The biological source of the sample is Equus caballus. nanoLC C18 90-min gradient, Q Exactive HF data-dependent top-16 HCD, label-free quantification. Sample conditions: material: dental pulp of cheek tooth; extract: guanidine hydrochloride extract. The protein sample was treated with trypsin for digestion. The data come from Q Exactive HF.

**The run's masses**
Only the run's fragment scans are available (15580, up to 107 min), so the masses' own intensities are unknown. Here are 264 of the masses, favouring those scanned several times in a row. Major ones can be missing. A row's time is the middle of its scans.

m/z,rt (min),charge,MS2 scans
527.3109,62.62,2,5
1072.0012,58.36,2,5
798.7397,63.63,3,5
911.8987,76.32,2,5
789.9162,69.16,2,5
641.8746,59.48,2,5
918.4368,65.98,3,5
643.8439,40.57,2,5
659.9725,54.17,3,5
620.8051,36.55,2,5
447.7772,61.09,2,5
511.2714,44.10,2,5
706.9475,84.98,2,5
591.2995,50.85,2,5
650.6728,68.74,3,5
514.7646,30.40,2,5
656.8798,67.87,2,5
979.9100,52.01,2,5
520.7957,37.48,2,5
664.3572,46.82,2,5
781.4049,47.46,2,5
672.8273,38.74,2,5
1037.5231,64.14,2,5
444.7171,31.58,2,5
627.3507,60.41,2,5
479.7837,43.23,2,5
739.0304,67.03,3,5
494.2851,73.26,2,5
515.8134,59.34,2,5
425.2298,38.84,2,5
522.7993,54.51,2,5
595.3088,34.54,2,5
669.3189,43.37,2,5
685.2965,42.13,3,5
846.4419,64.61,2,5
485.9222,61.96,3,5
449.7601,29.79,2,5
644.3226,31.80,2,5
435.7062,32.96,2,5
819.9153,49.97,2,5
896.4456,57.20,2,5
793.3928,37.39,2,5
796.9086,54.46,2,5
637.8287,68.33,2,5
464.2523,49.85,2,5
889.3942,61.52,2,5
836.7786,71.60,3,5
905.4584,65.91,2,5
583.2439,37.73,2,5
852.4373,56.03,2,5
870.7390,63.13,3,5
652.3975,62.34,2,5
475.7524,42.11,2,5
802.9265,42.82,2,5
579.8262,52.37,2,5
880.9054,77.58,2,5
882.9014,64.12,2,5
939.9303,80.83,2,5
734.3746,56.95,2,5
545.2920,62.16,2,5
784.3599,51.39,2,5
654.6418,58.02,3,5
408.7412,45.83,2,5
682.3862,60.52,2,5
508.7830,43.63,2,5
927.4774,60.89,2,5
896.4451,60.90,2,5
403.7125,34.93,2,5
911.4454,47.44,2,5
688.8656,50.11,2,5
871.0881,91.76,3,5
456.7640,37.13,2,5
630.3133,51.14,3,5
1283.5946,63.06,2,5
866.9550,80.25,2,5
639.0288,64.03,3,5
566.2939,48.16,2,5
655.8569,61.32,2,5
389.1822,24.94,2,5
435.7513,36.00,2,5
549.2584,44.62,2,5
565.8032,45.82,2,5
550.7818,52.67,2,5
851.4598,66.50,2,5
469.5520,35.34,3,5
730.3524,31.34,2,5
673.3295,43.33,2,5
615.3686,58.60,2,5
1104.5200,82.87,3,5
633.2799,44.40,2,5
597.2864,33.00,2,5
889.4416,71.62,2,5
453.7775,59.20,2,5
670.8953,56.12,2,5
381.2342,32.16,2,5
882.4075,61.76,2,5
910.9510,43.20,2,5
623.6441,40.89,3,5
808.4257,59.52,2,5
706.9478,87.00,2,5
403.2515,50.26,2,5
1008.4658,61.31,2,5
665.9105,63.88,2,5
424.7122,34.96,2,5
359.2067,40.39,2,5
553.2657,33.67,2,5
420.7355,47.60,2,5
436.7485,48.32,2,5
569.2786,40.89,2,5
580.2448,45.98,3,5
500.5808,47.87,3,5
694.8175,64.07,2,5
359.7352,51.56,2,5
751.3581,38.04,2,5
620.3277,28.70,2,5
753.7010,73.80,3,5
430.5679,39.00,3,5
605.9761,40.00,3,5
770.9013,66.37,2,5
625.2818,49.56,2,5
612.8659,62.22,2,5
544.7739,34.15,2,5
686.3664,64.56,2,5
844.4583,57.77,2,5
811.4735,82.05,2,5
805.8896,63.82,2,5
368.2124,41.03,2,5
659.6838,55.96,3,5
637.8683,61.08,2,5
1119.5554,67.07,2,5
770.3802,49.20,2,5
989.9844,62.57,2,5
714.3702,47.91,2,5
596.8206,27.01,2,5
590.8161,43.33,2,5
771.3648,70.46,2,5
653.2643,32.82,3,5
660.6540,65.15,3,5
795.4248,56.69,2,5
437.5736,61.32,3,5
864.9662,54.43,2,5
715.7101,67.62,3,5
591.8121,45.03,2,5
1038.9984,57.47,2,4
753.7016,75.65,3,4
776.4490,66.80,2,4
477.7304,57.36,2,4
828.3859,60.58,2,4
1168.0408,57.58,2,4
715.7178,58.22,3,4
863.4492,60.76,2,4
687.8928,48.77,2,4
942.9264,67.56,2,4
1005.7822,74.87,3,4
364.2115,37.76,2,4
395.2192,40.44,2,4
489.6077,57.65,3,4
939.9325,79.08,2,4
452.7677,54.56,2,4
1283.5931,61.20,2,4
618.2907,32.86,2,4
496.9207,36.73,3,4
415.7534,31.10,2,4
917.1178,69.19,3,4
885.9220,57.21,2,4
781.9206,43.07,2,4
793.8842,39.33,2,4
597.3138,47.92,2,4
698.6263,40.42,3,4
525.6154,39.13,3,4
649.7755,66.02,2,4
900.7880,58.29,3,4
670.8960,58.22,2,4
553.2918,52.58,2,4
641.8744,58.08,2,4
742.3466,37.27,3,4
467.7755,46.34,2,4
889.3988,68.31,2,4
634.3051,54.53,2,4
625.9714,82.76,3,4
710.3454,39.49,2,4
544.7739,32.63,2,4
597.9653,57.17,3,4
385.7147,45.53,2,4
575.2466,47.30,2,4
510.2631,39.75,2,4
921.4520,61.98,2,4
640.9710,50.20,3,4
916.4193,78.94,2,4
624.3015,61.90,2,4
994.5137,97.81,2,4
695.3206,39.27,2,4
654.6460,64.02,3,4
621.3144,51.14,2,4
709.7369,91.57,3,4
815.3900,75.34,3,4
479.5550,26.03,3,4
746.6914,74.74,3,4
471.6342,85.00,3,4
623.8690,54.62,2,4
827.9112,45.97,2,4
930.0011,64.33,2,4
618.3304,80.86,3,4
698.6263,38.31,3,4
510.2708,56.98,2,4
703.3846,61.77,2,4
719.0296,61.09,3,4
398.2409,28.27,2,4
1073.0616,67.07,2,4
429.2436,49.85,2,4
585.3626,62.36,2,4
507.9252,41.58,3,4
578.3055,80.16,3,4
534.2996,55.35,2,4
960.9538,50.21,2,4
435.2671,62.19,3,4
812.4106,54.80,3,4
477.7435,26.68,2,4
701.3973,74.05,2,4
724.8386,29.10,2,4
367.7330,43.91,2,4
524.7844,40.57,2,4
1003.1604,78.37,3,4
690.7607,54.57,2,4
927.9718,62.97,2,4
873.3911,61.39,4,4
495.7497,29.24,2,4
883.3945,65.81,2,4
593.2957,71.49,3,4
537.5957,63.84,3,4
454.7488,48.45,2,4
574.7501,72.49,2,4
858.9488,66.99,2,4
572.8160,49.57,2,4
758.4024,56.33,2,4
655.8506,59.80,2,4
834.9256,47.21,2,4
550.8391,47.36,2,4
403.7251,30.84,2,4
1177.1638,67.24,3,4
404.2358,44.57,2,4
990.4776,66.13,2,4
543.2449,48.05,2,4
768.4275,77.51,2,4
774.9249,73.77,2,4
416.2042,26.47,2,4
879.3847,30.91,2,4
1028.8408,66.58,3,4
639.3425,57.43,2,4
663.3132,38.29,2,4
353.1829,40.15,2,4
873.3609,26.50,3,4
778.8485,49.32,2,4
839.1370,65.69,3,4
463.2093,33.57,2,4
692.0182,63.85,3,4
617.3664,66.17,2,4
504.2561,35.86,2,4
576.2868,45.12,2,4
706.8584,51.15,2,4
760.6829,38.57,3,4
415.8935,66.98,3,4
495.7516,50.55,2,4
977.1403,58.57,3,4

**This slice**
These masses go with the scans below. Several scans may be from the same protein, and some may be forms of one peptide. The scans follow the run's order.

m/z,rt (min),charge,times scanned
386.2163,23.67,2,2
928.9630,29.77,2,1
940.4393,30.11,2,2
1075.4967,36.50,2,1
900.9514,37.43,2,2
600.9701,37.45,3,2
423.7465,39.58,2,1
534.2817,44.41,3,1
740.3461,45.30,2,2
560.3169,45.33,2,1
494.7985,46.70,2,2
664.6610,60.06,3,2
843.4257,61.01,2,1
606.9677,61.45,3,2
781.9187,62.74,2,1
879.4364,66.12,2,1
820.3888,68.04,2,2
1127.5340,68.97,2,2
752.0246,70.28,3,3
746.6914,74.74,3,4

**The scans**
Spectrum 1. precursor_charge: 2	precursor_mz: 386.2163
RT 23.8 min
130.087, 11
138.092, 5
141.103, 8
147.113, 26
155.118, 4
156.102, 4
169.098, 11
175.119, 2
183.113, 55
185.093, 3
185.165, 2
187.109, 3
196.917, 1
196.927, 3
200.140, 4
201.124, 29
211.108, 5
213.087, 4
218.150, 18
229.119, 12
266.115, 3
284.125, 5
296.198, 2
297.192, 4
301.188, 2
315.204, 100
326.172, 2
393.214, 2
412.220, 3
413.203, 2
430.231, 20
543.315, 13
Fragment assignments: y1 +K = 147.113 | y2 +A = 218.150 | y3 +P = 315.204 | y4 +D = 430.231 | y5 +I = 543.315 | b2 +EV = 229.119 | y1-NH3 = 130.087 | y2-H2O = 200.140 | y3-H2O = 297.192 | y4-H2O = 412.220 | y4-NH3 = 413.203 | b2-H2O = 211.108 | a2 = 201.124 | internal PA-CO = 141.103 | internal PA = 169.098 | internal DP-CO = 185.093 | internal DP = 213.087 | internal DPA = 284.125 | internal IDP = 326.172
Best match: EVIDPAK (98%)
From: Alpha-2-HS-glycoprotein (AHSG, A0A5F5Q0V8)

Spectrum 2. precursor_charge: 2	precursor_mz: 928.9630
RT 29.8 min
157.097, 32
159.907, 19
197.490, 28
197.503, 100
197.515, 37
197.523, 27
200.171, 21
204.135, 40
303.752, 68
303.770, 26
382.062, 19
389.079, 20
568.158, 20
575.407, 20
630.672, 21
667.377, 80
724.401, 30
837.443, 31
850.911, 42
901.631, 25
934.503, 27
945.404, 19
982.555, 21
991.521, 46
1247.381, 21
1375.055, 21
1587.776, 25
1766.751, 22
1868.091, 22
Fragment assignments: y2 +GK = 204.135 | y7 = 667.377 | y8 +G = 724.401 | y9 +P[+15.9949] = 837.443 | y10 +P = 934.503 | y11 +G = 991.521 | y18 = 1587.776 | y19(2+) +P[+15.9949] = 850.911 | b2 +VG = 157.097
Best match: VGP[+15.9949]P[+15.9949]GPSGNAGPP[+15.9949]GPP[+15.9949]GPVGK (30%)
From: Collagen type I alpha 1 chain (COL1A1, A0A9L0RB71), if the peptide is right

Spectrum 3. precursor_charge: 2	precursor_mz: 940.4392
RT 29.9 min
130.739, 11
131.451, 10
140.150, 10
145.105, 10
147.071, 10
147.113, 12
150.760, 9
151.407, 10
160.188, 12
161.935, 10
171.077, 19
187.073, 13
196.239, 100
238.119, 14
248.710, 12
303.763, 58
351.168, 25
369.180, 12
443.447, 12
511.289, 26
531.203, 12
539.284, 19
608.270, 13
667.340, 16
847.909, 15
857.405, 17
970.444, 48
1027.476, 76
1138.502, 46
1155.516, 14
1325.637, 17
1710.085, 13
Fragment assignments: y1 +K = 147.113 | y9 = 857.405 | y10 +P[+15.9949] = 970.444 | y11 +G = 1027.476 | y12 +Q = 1155.516 | y14 +GI = 1325.637 | b2 +GE = 187.073 | y12-NH3 = 1138.502 | internal P[+15.9949]GPT = 369.180 | internal P[+15.9949]GPTGI = 539.284
Best match: GEP[+15.9949]GPTGIQGP[+15.9949]P[+15.9949]GPAGEEGK (30%)
From: Collagen type I alpha 1 chain (COL1A1, A0A9L0RB71), if the peptide is right

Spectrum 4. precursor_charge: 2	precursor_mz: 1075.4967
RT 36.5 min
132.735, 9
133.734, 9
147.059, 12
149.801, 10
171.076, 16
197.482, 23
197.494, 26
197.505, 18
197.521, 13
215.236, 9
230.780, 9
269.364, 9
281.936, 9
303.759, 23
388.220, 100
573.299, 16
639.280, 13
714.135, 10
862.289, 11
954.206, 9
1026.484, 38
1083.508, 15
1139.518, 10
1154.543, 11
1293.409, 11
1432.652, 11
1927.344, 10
Fragment assignments: y4 = 388.220 | y6 +GQ = 573.299 | y11 = 1026.484 | y12 +G = 1083.508 | y13 +A = 1154.543
Best match: GEP[+15.9949]GPP[+15.9949]GPAGFAGPP[+15.9949]GADGQP[+15.9949]GAK (30%)
From: Collagen type I alpha 1 chain (COL1A1, A0A9L0RB71), if the peptide is right

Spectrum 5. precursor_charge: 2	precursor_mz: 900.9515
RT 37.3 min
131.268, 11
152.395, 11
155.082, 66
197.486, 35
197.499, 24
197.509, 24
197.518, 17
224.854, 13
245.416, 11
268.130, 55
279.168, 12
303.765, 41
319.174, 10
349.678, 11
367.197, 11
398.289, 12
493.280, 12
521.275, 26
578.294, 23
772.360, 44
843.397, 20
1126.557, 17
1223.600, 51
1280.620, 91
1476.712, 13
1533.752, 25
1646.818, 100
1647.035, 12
Fragment assignments: y3 +SGR = 319.174 | y8 = 772.360 | y9 +A = 843.397 | y12 +P[+15.9949]GL = 1126.557 | y13 +P = 1223.600 | y14 +G = 1280.620 | y17 +GPV = 1533.752 | y18 +P[+15.9949] = 1646.818 | b2 +GP = 155.082 | b3 +P[+15.9949] = 268.130 | b6 +GPV = 521.275 | b7 +G = 578.294 | a6 = 493.280 | internal P[+15.9949]GPV = 367.197
Best match: GPP[+15.9949]GPVGPP[+15.9949]GLAGPP[+15.9949]GESGR (35%)
From: Collagen type I alpha 1 chain (COL1A1, A0A9L0RB71), if the peptide is right

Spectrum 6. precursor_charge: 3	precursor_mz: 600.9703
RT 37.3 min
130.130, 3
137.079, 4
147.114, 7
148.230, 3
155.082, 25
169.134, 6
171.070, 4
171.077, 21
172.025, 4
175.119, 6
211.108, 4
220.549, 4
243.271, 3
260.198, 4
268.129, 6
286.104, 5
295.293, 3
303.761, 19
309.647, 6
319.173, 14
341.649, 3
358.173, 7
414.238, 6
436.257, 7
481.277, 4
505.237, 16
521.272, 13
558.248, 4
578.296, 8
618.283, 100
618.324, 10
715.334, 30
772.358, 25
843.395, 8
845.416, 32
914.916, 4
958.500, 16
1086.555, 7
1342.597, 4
Fragment assignments: y1 +R = 175.119 | y3 +SG = 319.173 | y5 +GE = 505.237 | y6 +P[+15.9949] = 618.283 | y6(2+) = 309.647 | y7 +P = 715.334 | y7(2+) = 358.173 | y8 +G = 772.358 | y9 +A = 843.395 | b2 +GP = 155.082 | b3 +P[+15.9949] = 268.129 | b6 +GPV = 521.272 | b7 +G = 578.296 | b10 +PP[+15.9949]G = 845.416 | b11 +L = 958.500 | b13 +AG = 1086.555 | internal P[+15.9949]G = 171.077 | internal PP[+15.9949] = 211.108
Best match: GPP[+15.9949]GPVGPP[+15.9949]GLAGPP[+15.9949]GESGR (65%)
From: Collagen type I alpha 1 chain (COL1A1, A0A9L0RB71), if the peptide is right

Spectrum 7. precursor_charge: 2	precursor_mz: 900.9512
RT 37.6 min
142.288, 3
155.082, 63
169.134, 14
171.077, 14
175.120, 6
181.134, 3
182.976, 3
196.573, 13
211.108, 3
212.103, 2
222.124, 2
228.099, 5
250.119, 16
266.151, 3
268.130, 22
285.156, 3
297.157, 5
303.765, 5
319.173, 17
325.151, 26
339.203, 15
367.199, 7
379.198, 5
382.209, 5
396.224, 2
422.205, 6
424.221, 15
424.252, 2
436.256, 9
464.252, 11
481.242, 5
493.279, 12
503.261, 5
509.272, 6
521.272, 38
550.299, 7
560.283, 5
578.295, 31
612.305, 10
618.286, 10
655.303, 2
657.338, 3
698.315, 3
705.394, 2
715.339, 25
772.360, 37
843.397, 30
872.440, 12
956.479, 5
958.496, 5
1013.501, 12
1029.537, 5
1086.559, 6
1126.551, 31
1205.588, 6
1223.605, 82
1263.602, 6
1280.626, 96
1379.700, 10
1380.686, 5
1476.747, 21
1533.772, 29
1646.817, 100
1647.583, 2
Fragment assignments: y1 +R = 175.120 | y3 +SG = 319.173 | y6 +P[+15.9949]GE = 618.286 | y7 +P = 715.339 | y8 +G = 772.360 | y9 +A = 843.397 | y10 +L = 956.479 | y11 +G = 1013.501 | y12 +P[+15.9949] = 1126.551 | y13 +P = 1223.605 | y13(2+) = 612.305 | y14 +G = 1280.626 | y15 +V = 1379.700 | y16 +P = 1476.747 | y17 +G = 1533.772 | y18 +P[+15.9949] = 1646.817 | y19(2+) +P = 872.440 | b2 +GP = 155.082 | b3 +P[+15.9949] = 268.130 | b4 +G = 325.151 | b5 +P = 422.205 | b6 +V = 521.272 | b7 +G = 578.295 | b11 = 958.496 | b12 +A = 1029.537 | b13 +G = 1086.559 | y7-NH3 = 698.315 | y13-H2O = 1205.588 | y14-NH3 = 1263.602 | b3-H2O = 250.119 | b6-H2O = 503.261 | b7-H2O = 560.283 | b8-H2O = 657.338 | a4 = 297.157 | a6 = 493.279 | a7 = 550.299 | internal P[+15.9949]G = 171.077 | internal PP[+15.9949] = 211.108 | internal LAGP = 339.203 | internal P[+15.9949]GPV = 367.199 | internal P[+15.9949]GPVG = 424.221 | internal PP[+15.9949]GPV = 464.252 | internal PP[+15.9949]GLAG = 509.272
Best match: GPP[+15.9949]GPVGPP[+15.9949]GLAGPP[+15.9949]GESGR (75%)
From: Collagen type I alpha 1 chain (COL1A1, A0A9L0RB71), if the peptide is right

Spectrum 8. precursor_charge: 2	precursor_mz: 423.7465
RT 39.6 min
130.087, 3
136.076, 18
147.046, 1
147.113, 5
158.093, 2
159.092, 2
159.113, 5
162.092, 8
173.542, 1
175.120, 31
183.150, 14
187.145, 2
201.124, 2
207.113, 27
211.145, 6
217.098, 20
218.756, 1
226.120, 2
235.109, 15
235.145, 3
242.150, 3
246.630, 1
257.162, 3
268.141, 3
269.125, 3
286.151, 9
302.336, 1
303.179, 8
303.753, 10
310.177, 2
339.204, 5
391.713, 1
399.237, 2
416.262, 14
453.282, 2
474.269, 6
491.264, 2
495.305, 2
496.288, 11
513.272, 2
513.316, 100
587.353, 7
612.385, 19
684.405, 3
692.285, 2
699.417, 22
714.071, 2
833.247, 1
Fragment assignments: y1 +R = 175.120 | y2 +Q = 303.179 | y3 +L = 416.262 | y4 +P = 513.316 | y4(2+) = 257.162 | y5 +V = 612.385 | y6 +S = 699.417 | b2 +FS = 235.109 | y1-NH3 = 158.093 | y2-NH3 = 286.151 | y3-NH3 = 399.237 | y4-H2O = 495.305 | y4-NH3 = 496.288 | b2-H2O = 217.098 | a2 = 207.113 | internal PL-CO = 183.150 | internal PL = 211.145 | internal LQ = 242.150 | internal PLQ = 339.204
Best match: FSVPLQR (99%)
From: Copine-1 (CPNE1, A0A9L0T4L5)

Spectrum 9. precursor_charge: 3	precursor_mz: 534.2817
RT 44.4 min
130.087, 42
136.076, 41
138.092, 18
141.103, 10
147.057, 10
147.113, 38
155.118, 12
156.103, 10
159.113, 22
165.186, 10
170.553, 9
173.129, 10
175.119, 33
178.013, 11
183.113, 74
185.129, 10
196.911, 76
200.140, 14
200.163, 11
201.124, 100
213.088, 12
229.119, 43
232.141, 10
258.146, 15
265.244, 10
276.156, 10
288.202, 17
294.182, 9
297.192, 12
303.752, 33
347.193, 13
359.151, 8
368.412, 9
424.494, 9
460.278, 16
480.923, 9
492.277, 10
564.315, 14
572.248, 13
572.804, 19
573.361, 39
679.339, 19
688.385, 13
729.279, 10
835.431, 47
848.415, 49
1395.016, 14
Fragment assignments: y1 +K = 147.113 | y2 +E = 276.156 | y3 +A = 347.193 | y4 +L = 460.278 | y5 +L = 573.361 | y6 +N[+0.9840] = 688.385 | y7 +C[+57.0215] = 848.415 | y10(2+) +PAK = 572.804 | b2 +EV = 229.119 | y1-NH3 = 130.087 | y2-H2O = 258.146 | a2 = 201.124 | internal PAK = 297.192 | internal PAKC[+57.0215]N[+0.9840] = 572.248
Best match: EVIDPAKC[+57.0215]N[+0.9840]LLAEK (99%)
From: Alpha-2-HS-glycoprotein (AHSG, A0A5F5Q0V8)

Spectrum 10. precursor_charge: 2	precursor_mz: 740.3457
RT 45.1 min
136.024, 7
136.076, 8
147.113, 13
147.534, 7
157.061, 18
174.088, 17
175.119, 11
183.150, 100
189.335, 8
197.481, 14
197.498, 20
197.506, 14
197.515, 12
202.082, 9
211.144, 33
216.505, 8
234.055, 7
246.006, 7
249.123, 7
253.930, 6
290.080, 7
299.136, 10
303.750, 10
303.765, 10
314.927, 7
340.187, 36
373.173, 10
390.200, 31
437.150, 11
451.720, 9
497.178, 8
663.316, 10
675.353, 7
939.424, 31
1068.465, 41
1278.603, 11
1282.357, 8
Fragment assignments: y1 +K = 147.113 | y3 +NE = 390.200 | y5 +C[+57.0215]I = 663.316 | y7 +FE = 939.424 | y8 +E = 1068.465 | y10 +PI = 1278.603 | b2 +NS = 202.082 | b3 +P = 299.136 | y3-NH3 = 373.173 | a2 = 174.088 | internal PIE = 340.187 | internal FEC[+57.0215] = 437.150
Best match: NSPIEFEC[+57.0215]INEK (99%)
From: Copine-3 (CPNE3, A0A3Q2I5V1)

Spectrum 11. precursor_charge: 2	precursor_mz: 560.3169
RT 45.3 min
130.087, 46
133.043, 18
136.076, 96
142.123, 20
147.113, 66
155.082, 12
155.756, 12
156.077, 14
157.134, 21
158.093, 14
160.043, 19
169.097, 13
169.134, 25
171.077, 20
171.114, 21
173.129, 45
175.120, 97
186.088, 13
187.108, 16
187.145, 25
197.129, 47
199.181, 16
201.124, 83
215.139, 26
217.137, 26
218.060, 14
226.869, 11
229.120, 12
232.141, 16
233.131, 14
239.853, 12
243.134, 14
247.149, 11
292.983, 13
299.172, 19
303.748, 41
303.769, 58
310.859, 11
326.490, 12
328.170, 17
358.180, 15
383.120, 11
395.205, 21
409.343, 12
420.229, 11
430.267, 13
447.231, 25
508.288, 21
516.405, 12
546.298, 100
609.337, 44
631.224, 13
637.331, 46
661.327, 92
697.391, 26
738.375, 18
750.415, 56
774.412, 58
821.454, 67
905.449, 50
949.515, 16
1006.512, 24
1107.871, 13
Fragment assignments: y1 +R = 175.120 | y3 +GY = 395.205 | y4 +L = 508.288 | y5 +E = 637.331 | y6 +L = 750.415 | y7 +A = 821.454 | y8 +Q = 949.515 | b2 +LG = 171.114 | b3 +Q = 299.172 | y1-NH3 = 158.093 | immonium Y = 136.076
Best match: LGQALELGYR (90%)
From: Aldehyde dehydrogenase family 16 member A1 (ALDH16A1, A0A9L0TI87)

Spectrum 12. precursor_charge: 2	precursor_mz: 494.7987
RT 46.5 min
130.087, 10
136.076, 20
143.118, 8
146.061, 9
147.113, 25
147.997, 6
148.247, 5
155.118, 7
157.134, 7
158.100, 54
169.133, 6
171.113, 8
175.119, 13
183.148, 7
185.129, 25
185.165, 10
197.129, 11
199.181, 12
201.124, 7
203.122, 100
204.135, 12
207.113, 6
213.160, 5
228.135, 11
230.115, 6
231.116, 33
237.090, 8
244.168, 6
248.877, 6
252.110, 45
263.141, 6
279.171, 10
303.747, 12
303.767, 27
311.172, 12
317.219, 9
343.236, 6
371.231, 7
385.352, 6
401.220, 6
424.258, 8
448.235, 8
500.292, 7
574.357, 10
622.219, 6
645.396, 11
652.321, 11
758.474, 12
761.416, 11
Fragment assignments: y1 +K = 147.113 | y2 +G = 204.135 | y5 +ELK = 574.357 | y6 +A = 645.396 | y7 +L = 758.474 | b2 +VM = 231.116 | y1-NH3 = 130.087 | y5-NH3(2+) = 279.171 | y7-NH3(2+) = 371.231 | a2 = 203.122
Best match: VMLAELKGK (98%)
From: non-specific serine/threonine protein kinase (PRKCE, F6Q5G0)

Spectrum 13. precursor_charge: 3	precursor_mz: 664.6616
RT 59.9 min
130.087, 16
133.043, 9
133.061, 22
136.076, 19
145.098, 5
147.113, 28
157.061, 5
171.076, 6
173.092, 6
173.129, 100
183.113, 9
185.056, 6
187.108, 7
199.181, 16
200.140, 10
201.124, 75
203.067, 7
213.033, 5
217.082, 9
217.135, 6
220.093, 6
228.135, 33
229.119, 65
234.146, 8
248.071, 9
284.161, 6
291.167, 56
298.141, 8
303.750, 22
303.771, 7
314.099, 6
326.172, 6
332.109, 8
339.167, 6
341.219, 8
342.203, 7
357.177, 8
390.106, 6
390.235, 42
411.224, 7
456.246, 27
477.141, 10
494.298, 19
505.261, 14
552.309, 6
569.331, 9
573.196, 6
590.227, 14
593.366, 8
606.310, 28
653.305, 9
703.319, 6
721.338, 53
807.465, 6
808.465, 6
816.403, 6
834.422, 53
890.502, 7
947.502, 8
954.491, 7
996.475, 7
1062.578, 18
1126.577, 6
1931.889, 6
Fragment assignments: y1 +K = 147.113 | y2 +S = 234.146 | y3 +G = 291.167 | y4 +V = 390.235 | y5 +D = 505.261 | y6 +T = 606.310 | y7 +D = 721.338 | y8 +L = 834.422 | y9 +L = 947.502 | b2 +VE = 229.119 | b3 +L = 342.203 | b4 +N = 456.246 | b5 +I = 569.331 | y1-NH3 = 130.087 | y4-NH3(2+) = 187.108 | b5-NH3 = 552.309 | a2 = 201.124 | internal LN-CO = 200.140 | internal DT = 217.082 | internal LN = 228.135 | internal SC[+57.0215] = 248.071 | internal DTD-H2O = 314.099 | internal DTD = 332.109 | internal ELN-H2O = 339.167 | internal LNI = 341.219 | internal ELN = 357.177 | internal C[+57.0215]DN = 390.106 | internal SC[+57.0215]DN = 477.141 | immonium C(cam) = 133.043
Best match: VELNISC[+57.0215]DNLLDTDVGSK (99%)
From: Copine-3 (CPNE3, A0A3Q2I5V1)
Another precursor seems to contribute: TVTAM[+15.9949]DVVYALK [z=2] - y4 = 494.298 | y5 = 593.366 | y7 = 807.465 | b9 = 996.475 | y10 = 1126.577

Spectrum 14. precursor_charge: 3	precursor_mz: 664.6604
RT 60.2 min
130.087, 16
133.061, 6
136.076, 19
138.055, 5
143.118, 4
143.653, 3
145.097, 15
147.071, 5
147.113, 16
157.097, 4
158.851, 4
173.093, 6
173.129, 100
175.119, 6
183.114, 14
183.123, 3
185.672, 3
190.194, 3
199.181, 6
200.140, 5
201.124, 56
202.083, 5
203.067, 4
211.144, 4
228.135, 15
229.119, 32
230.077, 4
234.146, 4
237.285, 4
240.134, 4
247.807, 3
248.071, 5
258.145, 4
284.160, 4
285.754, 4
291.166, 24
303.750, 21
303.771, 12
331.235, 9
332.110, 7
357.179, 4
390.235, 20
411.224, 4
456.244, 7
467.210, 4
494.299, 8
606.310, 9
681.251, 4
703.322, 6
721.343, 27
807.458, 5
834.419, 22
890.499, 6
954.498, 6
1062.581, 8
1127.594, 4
The same precursor as scan 13 and at about the same time. The peaks in common include scan 13's b4, y1, y2, y3, y4, y6, y7 and y8.
Fragment assignments: y1 +K = 147.113 | y2 +S = 234.146 | y3 +G = 291.166 | y4 +V = 390.235 | y6 +TD = 606.310 | y7 +D = 721.343 | y8 +L = 834.419 | b2 +VE = 229.119 | b4 +LN = 456.244 | y1-NH3 = 130.087 | y7-H2O = 703.322 | a2 = 201.124 | internal DTD = 332.110 | internal ELN = 357.179
Best match: VELNISC[+57.0215]DNLLDTDVGSK (99%)
From: Copine-3 (CPNE3, A0A3Q2I5V1)
Another precursor seems to contribute: TVTAM[+15.9949]DVVYALK [z=2] - y3 = 331.235 | y4 = 494.299 | y7 = 807.458 | y8 = 954.498

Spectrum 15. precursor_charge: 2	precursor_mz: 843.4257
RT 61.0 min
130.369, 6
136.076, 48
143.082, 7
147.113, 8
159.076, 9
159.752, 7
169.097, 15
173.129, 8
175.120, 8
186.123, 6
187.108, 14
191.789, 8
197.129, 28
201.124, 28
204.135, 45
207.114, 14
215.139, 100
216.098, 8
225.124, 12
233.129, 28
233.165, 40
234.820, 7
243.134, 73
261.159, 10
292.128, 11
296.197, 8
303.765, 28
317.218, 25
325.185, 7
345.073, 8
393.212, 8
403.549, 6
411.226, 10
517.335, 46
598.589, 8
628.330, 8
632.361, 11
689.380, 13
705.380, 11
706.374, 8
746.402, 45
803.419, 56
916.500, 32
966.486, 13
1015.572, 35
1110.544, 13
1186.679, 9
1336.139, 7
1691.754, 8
Fragment assignments: y1 +K = 147.113 | y2 +G = 204.135 | y3 +L = 317.218 | y5 +SL = 517.335 | y6 +N[+0.9840] = 632.361 | y7 +G = 689.380 | y8 +G = 746.402 | y10 +GY = 966.486 | y12 +GS = 1110.544 | b2 +EI = 243.134 | y2-H2O = 186.123 | y2-NH3 = 187.108 | b2-H2O = 225.124 | b4-H2O = 411.226 | a2 = 215.139 | internal SL-CO = 173.129 | internal SL = 201.124 | internal SFG = 292.128 | immonium Y = 136.076
Best match: EIVSFGSGYGGN[+0.9840]SLLGK (98%)
From: Phosphoenolpyruvate carboxykinase [GTP], mitochondrial (PCK2, A0A3Q2GWV9)

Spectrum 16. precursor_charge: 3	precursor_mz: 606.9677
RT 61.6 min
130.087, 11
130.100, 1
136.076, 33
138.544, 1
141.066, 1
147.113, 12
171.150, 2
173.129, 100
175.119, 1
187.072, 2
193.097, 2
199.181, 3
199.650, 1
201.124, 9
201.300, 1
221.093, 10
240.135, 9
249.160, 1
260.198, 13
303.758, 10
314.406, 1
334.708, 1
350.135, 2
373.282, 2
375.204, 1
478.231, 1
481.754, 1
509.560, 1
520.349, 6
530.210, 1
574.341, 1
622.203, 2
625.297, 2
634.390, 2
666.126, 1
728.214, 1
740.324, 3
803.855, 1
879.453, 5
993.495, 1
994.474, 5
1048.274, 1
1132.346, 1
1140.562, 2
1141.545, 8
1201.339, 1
Fragment assignments: y1 +K = 147.113 | y2 +L = 260.198 | y3 +I = 373.282 | y4 +F = 520.349 | y7 +DEN[+0.9840] = 879.453 | y8 +D = 994.474 | y9 +F = 1141.545 | b2 +SI = 201.124 | y1-NH3 = 130.087 | a2 = 173.129 | internal GE = 187.072 | internal YG-CO = 193.097 | internal YG = 221.093 | internal YGE = 350.135 | internal YGEK = 478.231 | immonium Y = 136.076
Best match: SIYGEKFDDEN[+0.9840]FILK (75%)
From: Peptidyl-prolyl cis-trans isomerase (PPIA, F6X6A6), if the peptide is right

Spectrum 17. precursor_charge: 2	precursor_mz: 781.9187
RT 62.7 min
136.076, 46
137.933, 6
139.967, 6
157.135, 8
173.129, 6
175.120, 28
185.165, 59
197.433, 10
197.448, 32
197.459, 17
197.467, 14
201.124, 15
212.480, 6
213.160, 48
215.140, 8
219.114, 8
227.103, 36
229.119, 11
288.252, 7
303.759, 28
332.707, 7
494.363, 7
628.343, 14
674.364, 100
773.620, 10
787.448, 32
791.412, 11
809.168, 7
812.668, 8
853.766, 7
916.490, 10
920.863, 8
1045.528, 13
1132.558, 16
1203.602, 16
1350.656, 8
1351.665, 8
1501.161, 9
Fragment assignments: y1 +R = 175.120 | y6 = 674.364 | y7 +I = 787.448 | y8 +E = 916.490 | y9 +E = 1045.528 | y10 +S = 1132.558 | y11 +A = 1203.602 | y12 +F = 1350.656 | b2 +VL = 213.160 | a2 = 185.165 | internal FA = 219.114 | y12 13C = 1351.665
Best match: VLFASEEIPASPFR (99%)
From: Filamin B (FLNB, A0A5F5PVA4)

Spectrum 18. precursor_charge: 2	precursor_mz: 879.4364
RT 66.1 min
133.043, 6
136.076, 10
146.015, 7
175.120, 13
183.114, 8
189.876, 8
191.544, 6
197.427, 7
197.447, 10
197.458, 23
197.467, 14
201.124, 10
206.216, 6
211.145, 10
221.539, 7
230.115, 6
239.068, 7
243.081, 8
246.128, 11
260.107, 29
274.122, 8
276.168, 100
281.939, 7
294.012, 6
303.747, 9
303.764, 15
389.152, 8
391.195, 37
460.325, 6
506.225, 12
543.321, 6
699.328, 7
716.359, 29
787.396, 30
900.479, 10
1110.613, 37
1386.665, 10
Fragment assignments: y1 +R = 175.120 | y2 +T = 276.168 | y3 +D = 391.195 | y4 +N[+0.9840] = 506.225 | y6 +PL = 716.359 | y7 +A = 787.396 | y8 +L = 900.479 | y10 +PL = 1110.613 | b2 +VC[+57.0215] = 260.107 | y6-NH3 = 699.328 | internal PL = 211.145 | internal C[+57.0215]L-CO = 246.128 | internal C[+57.0215]L = 274.122 | internal C[+57.0215]LD = 389.152 | immonium C(cam) = 133.043
Best match: VC[+57.0215]LDC[+57.0215]PLLAPLN[+0.9840]DTR (99%)
From: Alpha-2-HS-glycoprotein (AHSG, A0A5F5Q0V8)

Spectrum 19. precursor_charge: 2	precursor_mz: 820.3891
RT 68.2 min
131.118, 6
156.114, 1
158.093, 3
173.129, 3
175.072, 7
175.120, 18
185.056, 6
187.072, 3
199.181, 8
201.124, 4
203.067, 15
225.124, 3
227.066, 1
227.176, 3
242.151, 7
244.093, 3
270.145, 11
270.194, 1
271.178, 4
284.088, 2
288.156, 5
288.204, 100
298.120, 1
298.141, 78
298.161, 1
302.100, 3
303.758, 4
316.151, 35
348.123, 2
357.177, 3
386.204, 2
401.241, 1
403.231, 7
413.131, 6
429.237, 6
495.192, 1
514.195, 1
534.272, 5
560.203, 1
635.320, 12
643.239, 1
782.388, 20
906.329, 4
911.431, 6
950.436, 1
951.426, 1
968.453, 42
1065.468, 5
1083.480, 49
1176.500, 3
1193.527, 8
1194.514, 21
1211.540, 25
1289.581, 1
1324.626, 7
Fragment assignments: y1 +R = 175.120 | y2 +L = 288.204 | y3 +D = 403.231 | y4 +M = 534.272 | y5 +T = 635.320 | y6 +F = 782.388 | y7 +E = 911.431 | y8 +G = 968.453 | y9 +D = 1083.480 | y10 +Q = 1211.540 | y11 +L = 1324.626 | b2 +DS = 203.067 | b3 +L = 316.151 | b4 +L = 429.237 | y1-NH3 = 158.093 | y2-H2O = 270.194 | y2-NH3 = 271.178 | y3-NH3 = 386.204 | y8-H2O = 950.436 | y8-NH3 = 951.426 | y9-H2O = 1065.468 | y10-H2O = 1193.527 | y10-NH3 = 1194.514 | b2-H2O = 185.056 | b3-H2O = 298.141 | a2 = 175.072 | a3 = 288.156 | a4 = 401.241 | internal SL-CO = 173.129 | internal GE = 187.072 | internal LL-CO = 199.181 | internal SL = 201.124 | internal LL = 227.176 | internal LQ = 242.151 | internal QD = 244.093 | internal DGE-H2O = 284.088 | internal DGE = 302.100 | internal TMD = 348.123 | internal LQD = 357.177 | internal FTMD = 495.192
Best match: DSLLQDGEFTMDLR (99%)
From: Profilin (PFN1, F6UJ33)

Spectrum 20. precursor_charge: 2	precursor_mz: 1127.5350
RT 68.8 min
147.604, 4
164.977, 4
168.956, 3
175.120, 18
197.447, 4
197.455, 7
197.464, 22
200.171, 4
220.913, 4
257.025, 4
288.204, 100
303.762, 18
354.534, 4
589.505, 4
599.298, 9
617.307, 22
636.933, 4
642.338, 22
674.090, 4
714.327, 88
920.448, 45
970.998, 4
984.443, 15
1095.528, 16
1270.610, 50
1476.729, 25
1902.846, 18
Fragment assignments: y1 +R = 175.120 | y2 +L = 288.204 | y8 = 984.443 | b5 = 599.298 | b6 +D = 714.327 | b11 = 1270.610 | y8-CH4SO = 920.448 | y13-CH4SO = 1476.729 | b17-CH4SO = 1902.846 | prec-CH4SO(2+) = 1095.528
Best match: C[+39.9949]SVIRDSLLQDGEFTM[+15.9949]DLR (35%)
From: Profilin (PFN1, F6UJ33), if the peptide is right

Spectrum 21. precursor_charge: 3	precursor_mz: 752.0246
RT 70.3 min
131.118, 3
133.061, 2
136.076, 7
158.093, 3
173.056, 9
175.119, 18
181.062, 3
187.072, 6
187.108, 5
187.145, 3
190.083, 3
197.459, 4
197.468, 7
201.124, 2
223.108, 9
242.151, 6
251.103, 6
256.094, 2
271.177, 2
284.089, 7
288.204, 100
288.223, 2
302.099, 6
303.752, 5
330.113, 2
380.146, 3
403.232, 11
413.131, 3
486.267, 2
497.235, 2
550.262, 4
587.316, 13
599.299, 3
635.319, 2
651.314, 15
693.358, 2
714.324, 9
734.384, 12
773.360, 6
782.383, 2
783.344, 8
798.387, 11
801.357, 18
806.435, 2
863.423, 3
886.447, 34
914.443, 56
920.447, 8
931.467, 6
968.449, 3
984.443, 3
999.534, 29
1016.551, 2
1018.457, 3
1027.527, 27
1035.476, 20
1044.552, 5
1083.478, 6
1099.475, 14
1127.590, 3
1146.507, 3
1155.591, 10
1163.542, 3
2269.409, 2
Against scan 19, the neutral mass is about 614.29 Da heavier. Shared peaks include scan 19's y1, y2 and y3.
Fragment assignments: y1 +R = 175.119 | y2 +L = 288.204 | y3 +D = 403.232 | y4 +M[+15.9949] = 550.262 | y5 +T = 651.314 | y6 +F = 798.387 | y8 +GE = 984.443 | y9 +D = 1099.475 | b3 +C[+39.9949]SV = 330.113 | b5 +IR = 599.299 | b6 +D = 714.324 | b7 +S = 801.357 | b8 +L = 914.443 | b9 +L = 1027.527 | b10 +Q = 1155.591 | y1-NH3 = 158.093 | y2-NH3 = 271.177 | y4-CH4SO = 486.267 | y5-CH4SO = 587.316 | y6-CH4SO = 734.384 | y7-CH4SO = 863.423 | y8-CH4SO = 920.447 | y9-CH4SO = 1035.476 | y10-CH4SO = 1163.542 | b7-H2O = 783.344 | a7 = 773.360 | a8 = 886.447 | a9 = 999.534 | a10 = 1127.590 | internal DG = 173.056 | internal GE = 187.072 | internal SV = 187.108 | internal SL = 201.124 | internal LQ = 242.151 | internal DGE-H2O = 284.089 | internal DGE = 302.099
Best match: C[+39.9949]SVIRDSLLQDGEFTM[+15.9949]DLR (70%)
From: Profilin (PFN1, F6UJ33), if the peptide is right

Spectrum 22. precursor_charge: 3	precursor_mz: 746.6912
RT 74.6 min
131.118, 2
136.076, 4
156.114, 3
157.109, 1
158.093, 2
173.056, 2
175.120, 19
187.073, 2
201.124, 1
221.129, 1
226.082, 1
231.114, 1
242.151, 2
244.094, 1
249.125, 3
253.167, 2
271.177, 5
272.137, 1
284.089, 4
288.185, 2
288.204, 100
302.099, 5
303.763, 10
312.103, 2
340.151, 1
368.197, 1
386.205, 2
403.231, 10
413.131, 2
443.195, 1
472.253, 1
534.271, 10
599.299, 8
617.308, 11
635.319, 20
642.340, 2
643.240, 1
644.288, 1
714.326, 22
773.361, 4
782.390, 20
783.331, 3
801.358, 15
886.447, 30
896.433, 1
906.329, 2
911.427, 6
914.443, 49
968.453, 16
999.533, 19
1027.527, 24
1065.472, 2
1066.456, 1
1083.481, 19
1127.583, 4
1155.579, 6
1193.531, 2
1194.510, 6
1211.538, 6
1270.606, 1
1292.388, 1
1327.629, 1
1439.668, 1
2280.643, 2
Against scan 19, this peptide measures about 598.29 Da heavier. Shared peaks include that scan's y3, y4, y5, y6, y7, y8, y9 and y10. Moved by the same mass: that scan's b2 to 801.358 (b7 here), b3 to 914.443 (b8 here), b4 to 1027.527 (b9 here).
Fragment assignments: y1 +R = 175.120 | y2 +L = 288.204 | y3 +D = 403.231 | y4 +M = 534.271 | y5 +T = 635.319 | y6 +F = 782.390 | y7 +E = 911.427 | y8 +G = 968.453 | y9 +D = 1083.481 | y10 +Q = 1211.538 | b4 = 443.195 | b5 +R = 599.299 | b6 +D = 714.326 | b7 +S = 801.358 | b8 +L = 914.443 | b9 +L = 1027.527 | b10 +Q = 1155.579 | b11 +D = 1270.606 | b12 +G = 1327.629 | y1-H2O = 157.109 | y1-NH3 = 158.093 | y2-NH3 = 271.177 | y3-NH3 = 386.205 | y5-H2O = 617.308 | y9-H2O = 1065.472 | y9-NH3 = 1066.456 | y10-H2O = 1193.531 | y10-NH3 = 1194.510 | b3-H2O = 312.103 | b8-H2O = 896.433 | a7 = 773.361 | a8 = 886.447 | a9 = 999.533 | a10 = 1127.583 | internal DG = 173.056 | internal GE = 187.073 | internal SL = 201.124 | internal FT-CO = 221.129 | internal FT-H2O = 231.114 | internal LQ = 242.151 | internal QD = 244.094 | internal FT = 249.125 | internal RD = 272.137 | internal DGE-H2O = 284.089 | internal DGE = 302.099 | internal IRDS = 472.253
Best match: C[+39.9949]SVIRDSLLQDGEFTMDLR (70%)
From: Profilin (PFN1, F6UJ33), if the peptide is right

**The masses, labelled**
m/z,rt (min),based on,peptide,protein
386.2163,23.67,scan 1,EVIDPAK,AHSG
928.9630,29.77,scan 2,VGP[+15.9949]P[+15.9949]GPSGNAGPP[+15.9949]GPP[+15.9949]GPVGK (only a guess),"COL1A1, if the peptide is right"
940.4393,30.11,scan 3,GEP[+15.9949]GPTGIQGP[+15.9949]P[+15.9949]GPAGEEGK (only a guess),"COL1A1, if the peptide is right"
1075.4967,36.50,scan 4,GEP[+15.9949]GPP[+15.9949]GPAGFAGPP[+15.9949]GADGQP[+15.9949]GAK (only a guess),"COL1A1, if the peptide is right"
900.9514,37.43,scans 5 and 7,GPP[+15.9949]GPVGPP[+15.9949]GLAGPP[+15.9949]GESGR (uncertain),"COL1A1, if the peptide is right"
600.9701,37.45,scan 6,GPP[+15.9949]GPVGPP[+15.9949]GLAGPP[+15.9949]GESGR (uncertain),"COL1A1, if the peptide is right"
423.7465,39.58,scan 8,FSVPLQR,CPNE1
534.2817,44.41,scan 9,EVIDPAKC[+57.0215]N[+0.9840]LLAEK,AHSG
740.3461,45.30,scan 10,NSPIEFEC[+57.0215]INEK,CPNE3
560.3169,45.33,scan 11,LGQALELGYR,ALDH16A1
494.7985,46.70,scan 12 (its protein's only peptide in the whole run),VMLAELKGK,PRKCE (rests on one peptide)
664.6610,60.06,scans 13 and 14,VELNISC[+57.0215]DNLLDTDVGSK,CPNE3
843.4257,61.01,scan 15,EIVSFGSGYGGN[+0.9840]SLLGK,PCK2
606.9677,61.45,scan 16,SIYGEKFDDEN[+0.9840]FILK (uncertain),"PPIA, if the peptide is right"
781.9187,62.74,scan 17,VLFASEEIPASPFR,FLNB
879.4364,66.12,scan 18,VC[+57.0215]LDC[+57.0215]PLLAPLN[+0.9840]DTR,AHSG
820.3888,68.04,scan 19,DSLLQDGEFTMDLR,PFN1
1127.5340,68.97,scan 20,C[+39.9949]SVIRDSLLQDGEFTM[+15.9949]DLR (only a guess),"PFN1, if the peptide is right"
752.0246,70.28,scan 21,C[+39.9949]SVIRDSLLQDGEFTM[+15.9949]DLR (uncertain),"PFN1, if the peptide is right"
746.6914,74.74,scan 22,C[+39.9949]SVIRDSLLQDGEFTMDLR (uncertain),"PFN1, if the peptide is right"

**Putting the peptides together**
- Scans 1, 9 and 18: 3 peptides of Alpha-2-HS-glycoprotein (AHSG, A0A5F5Q0V8). These scans cover residues 144-158 and 211-224 of its 363 residues.
- Scans 10, 13 and 14: 2 peptides of Copine-3 (CPNE3, A0A3Q2I5V1). These scans cover residues 9-26 and 242-253 of its 556 residues.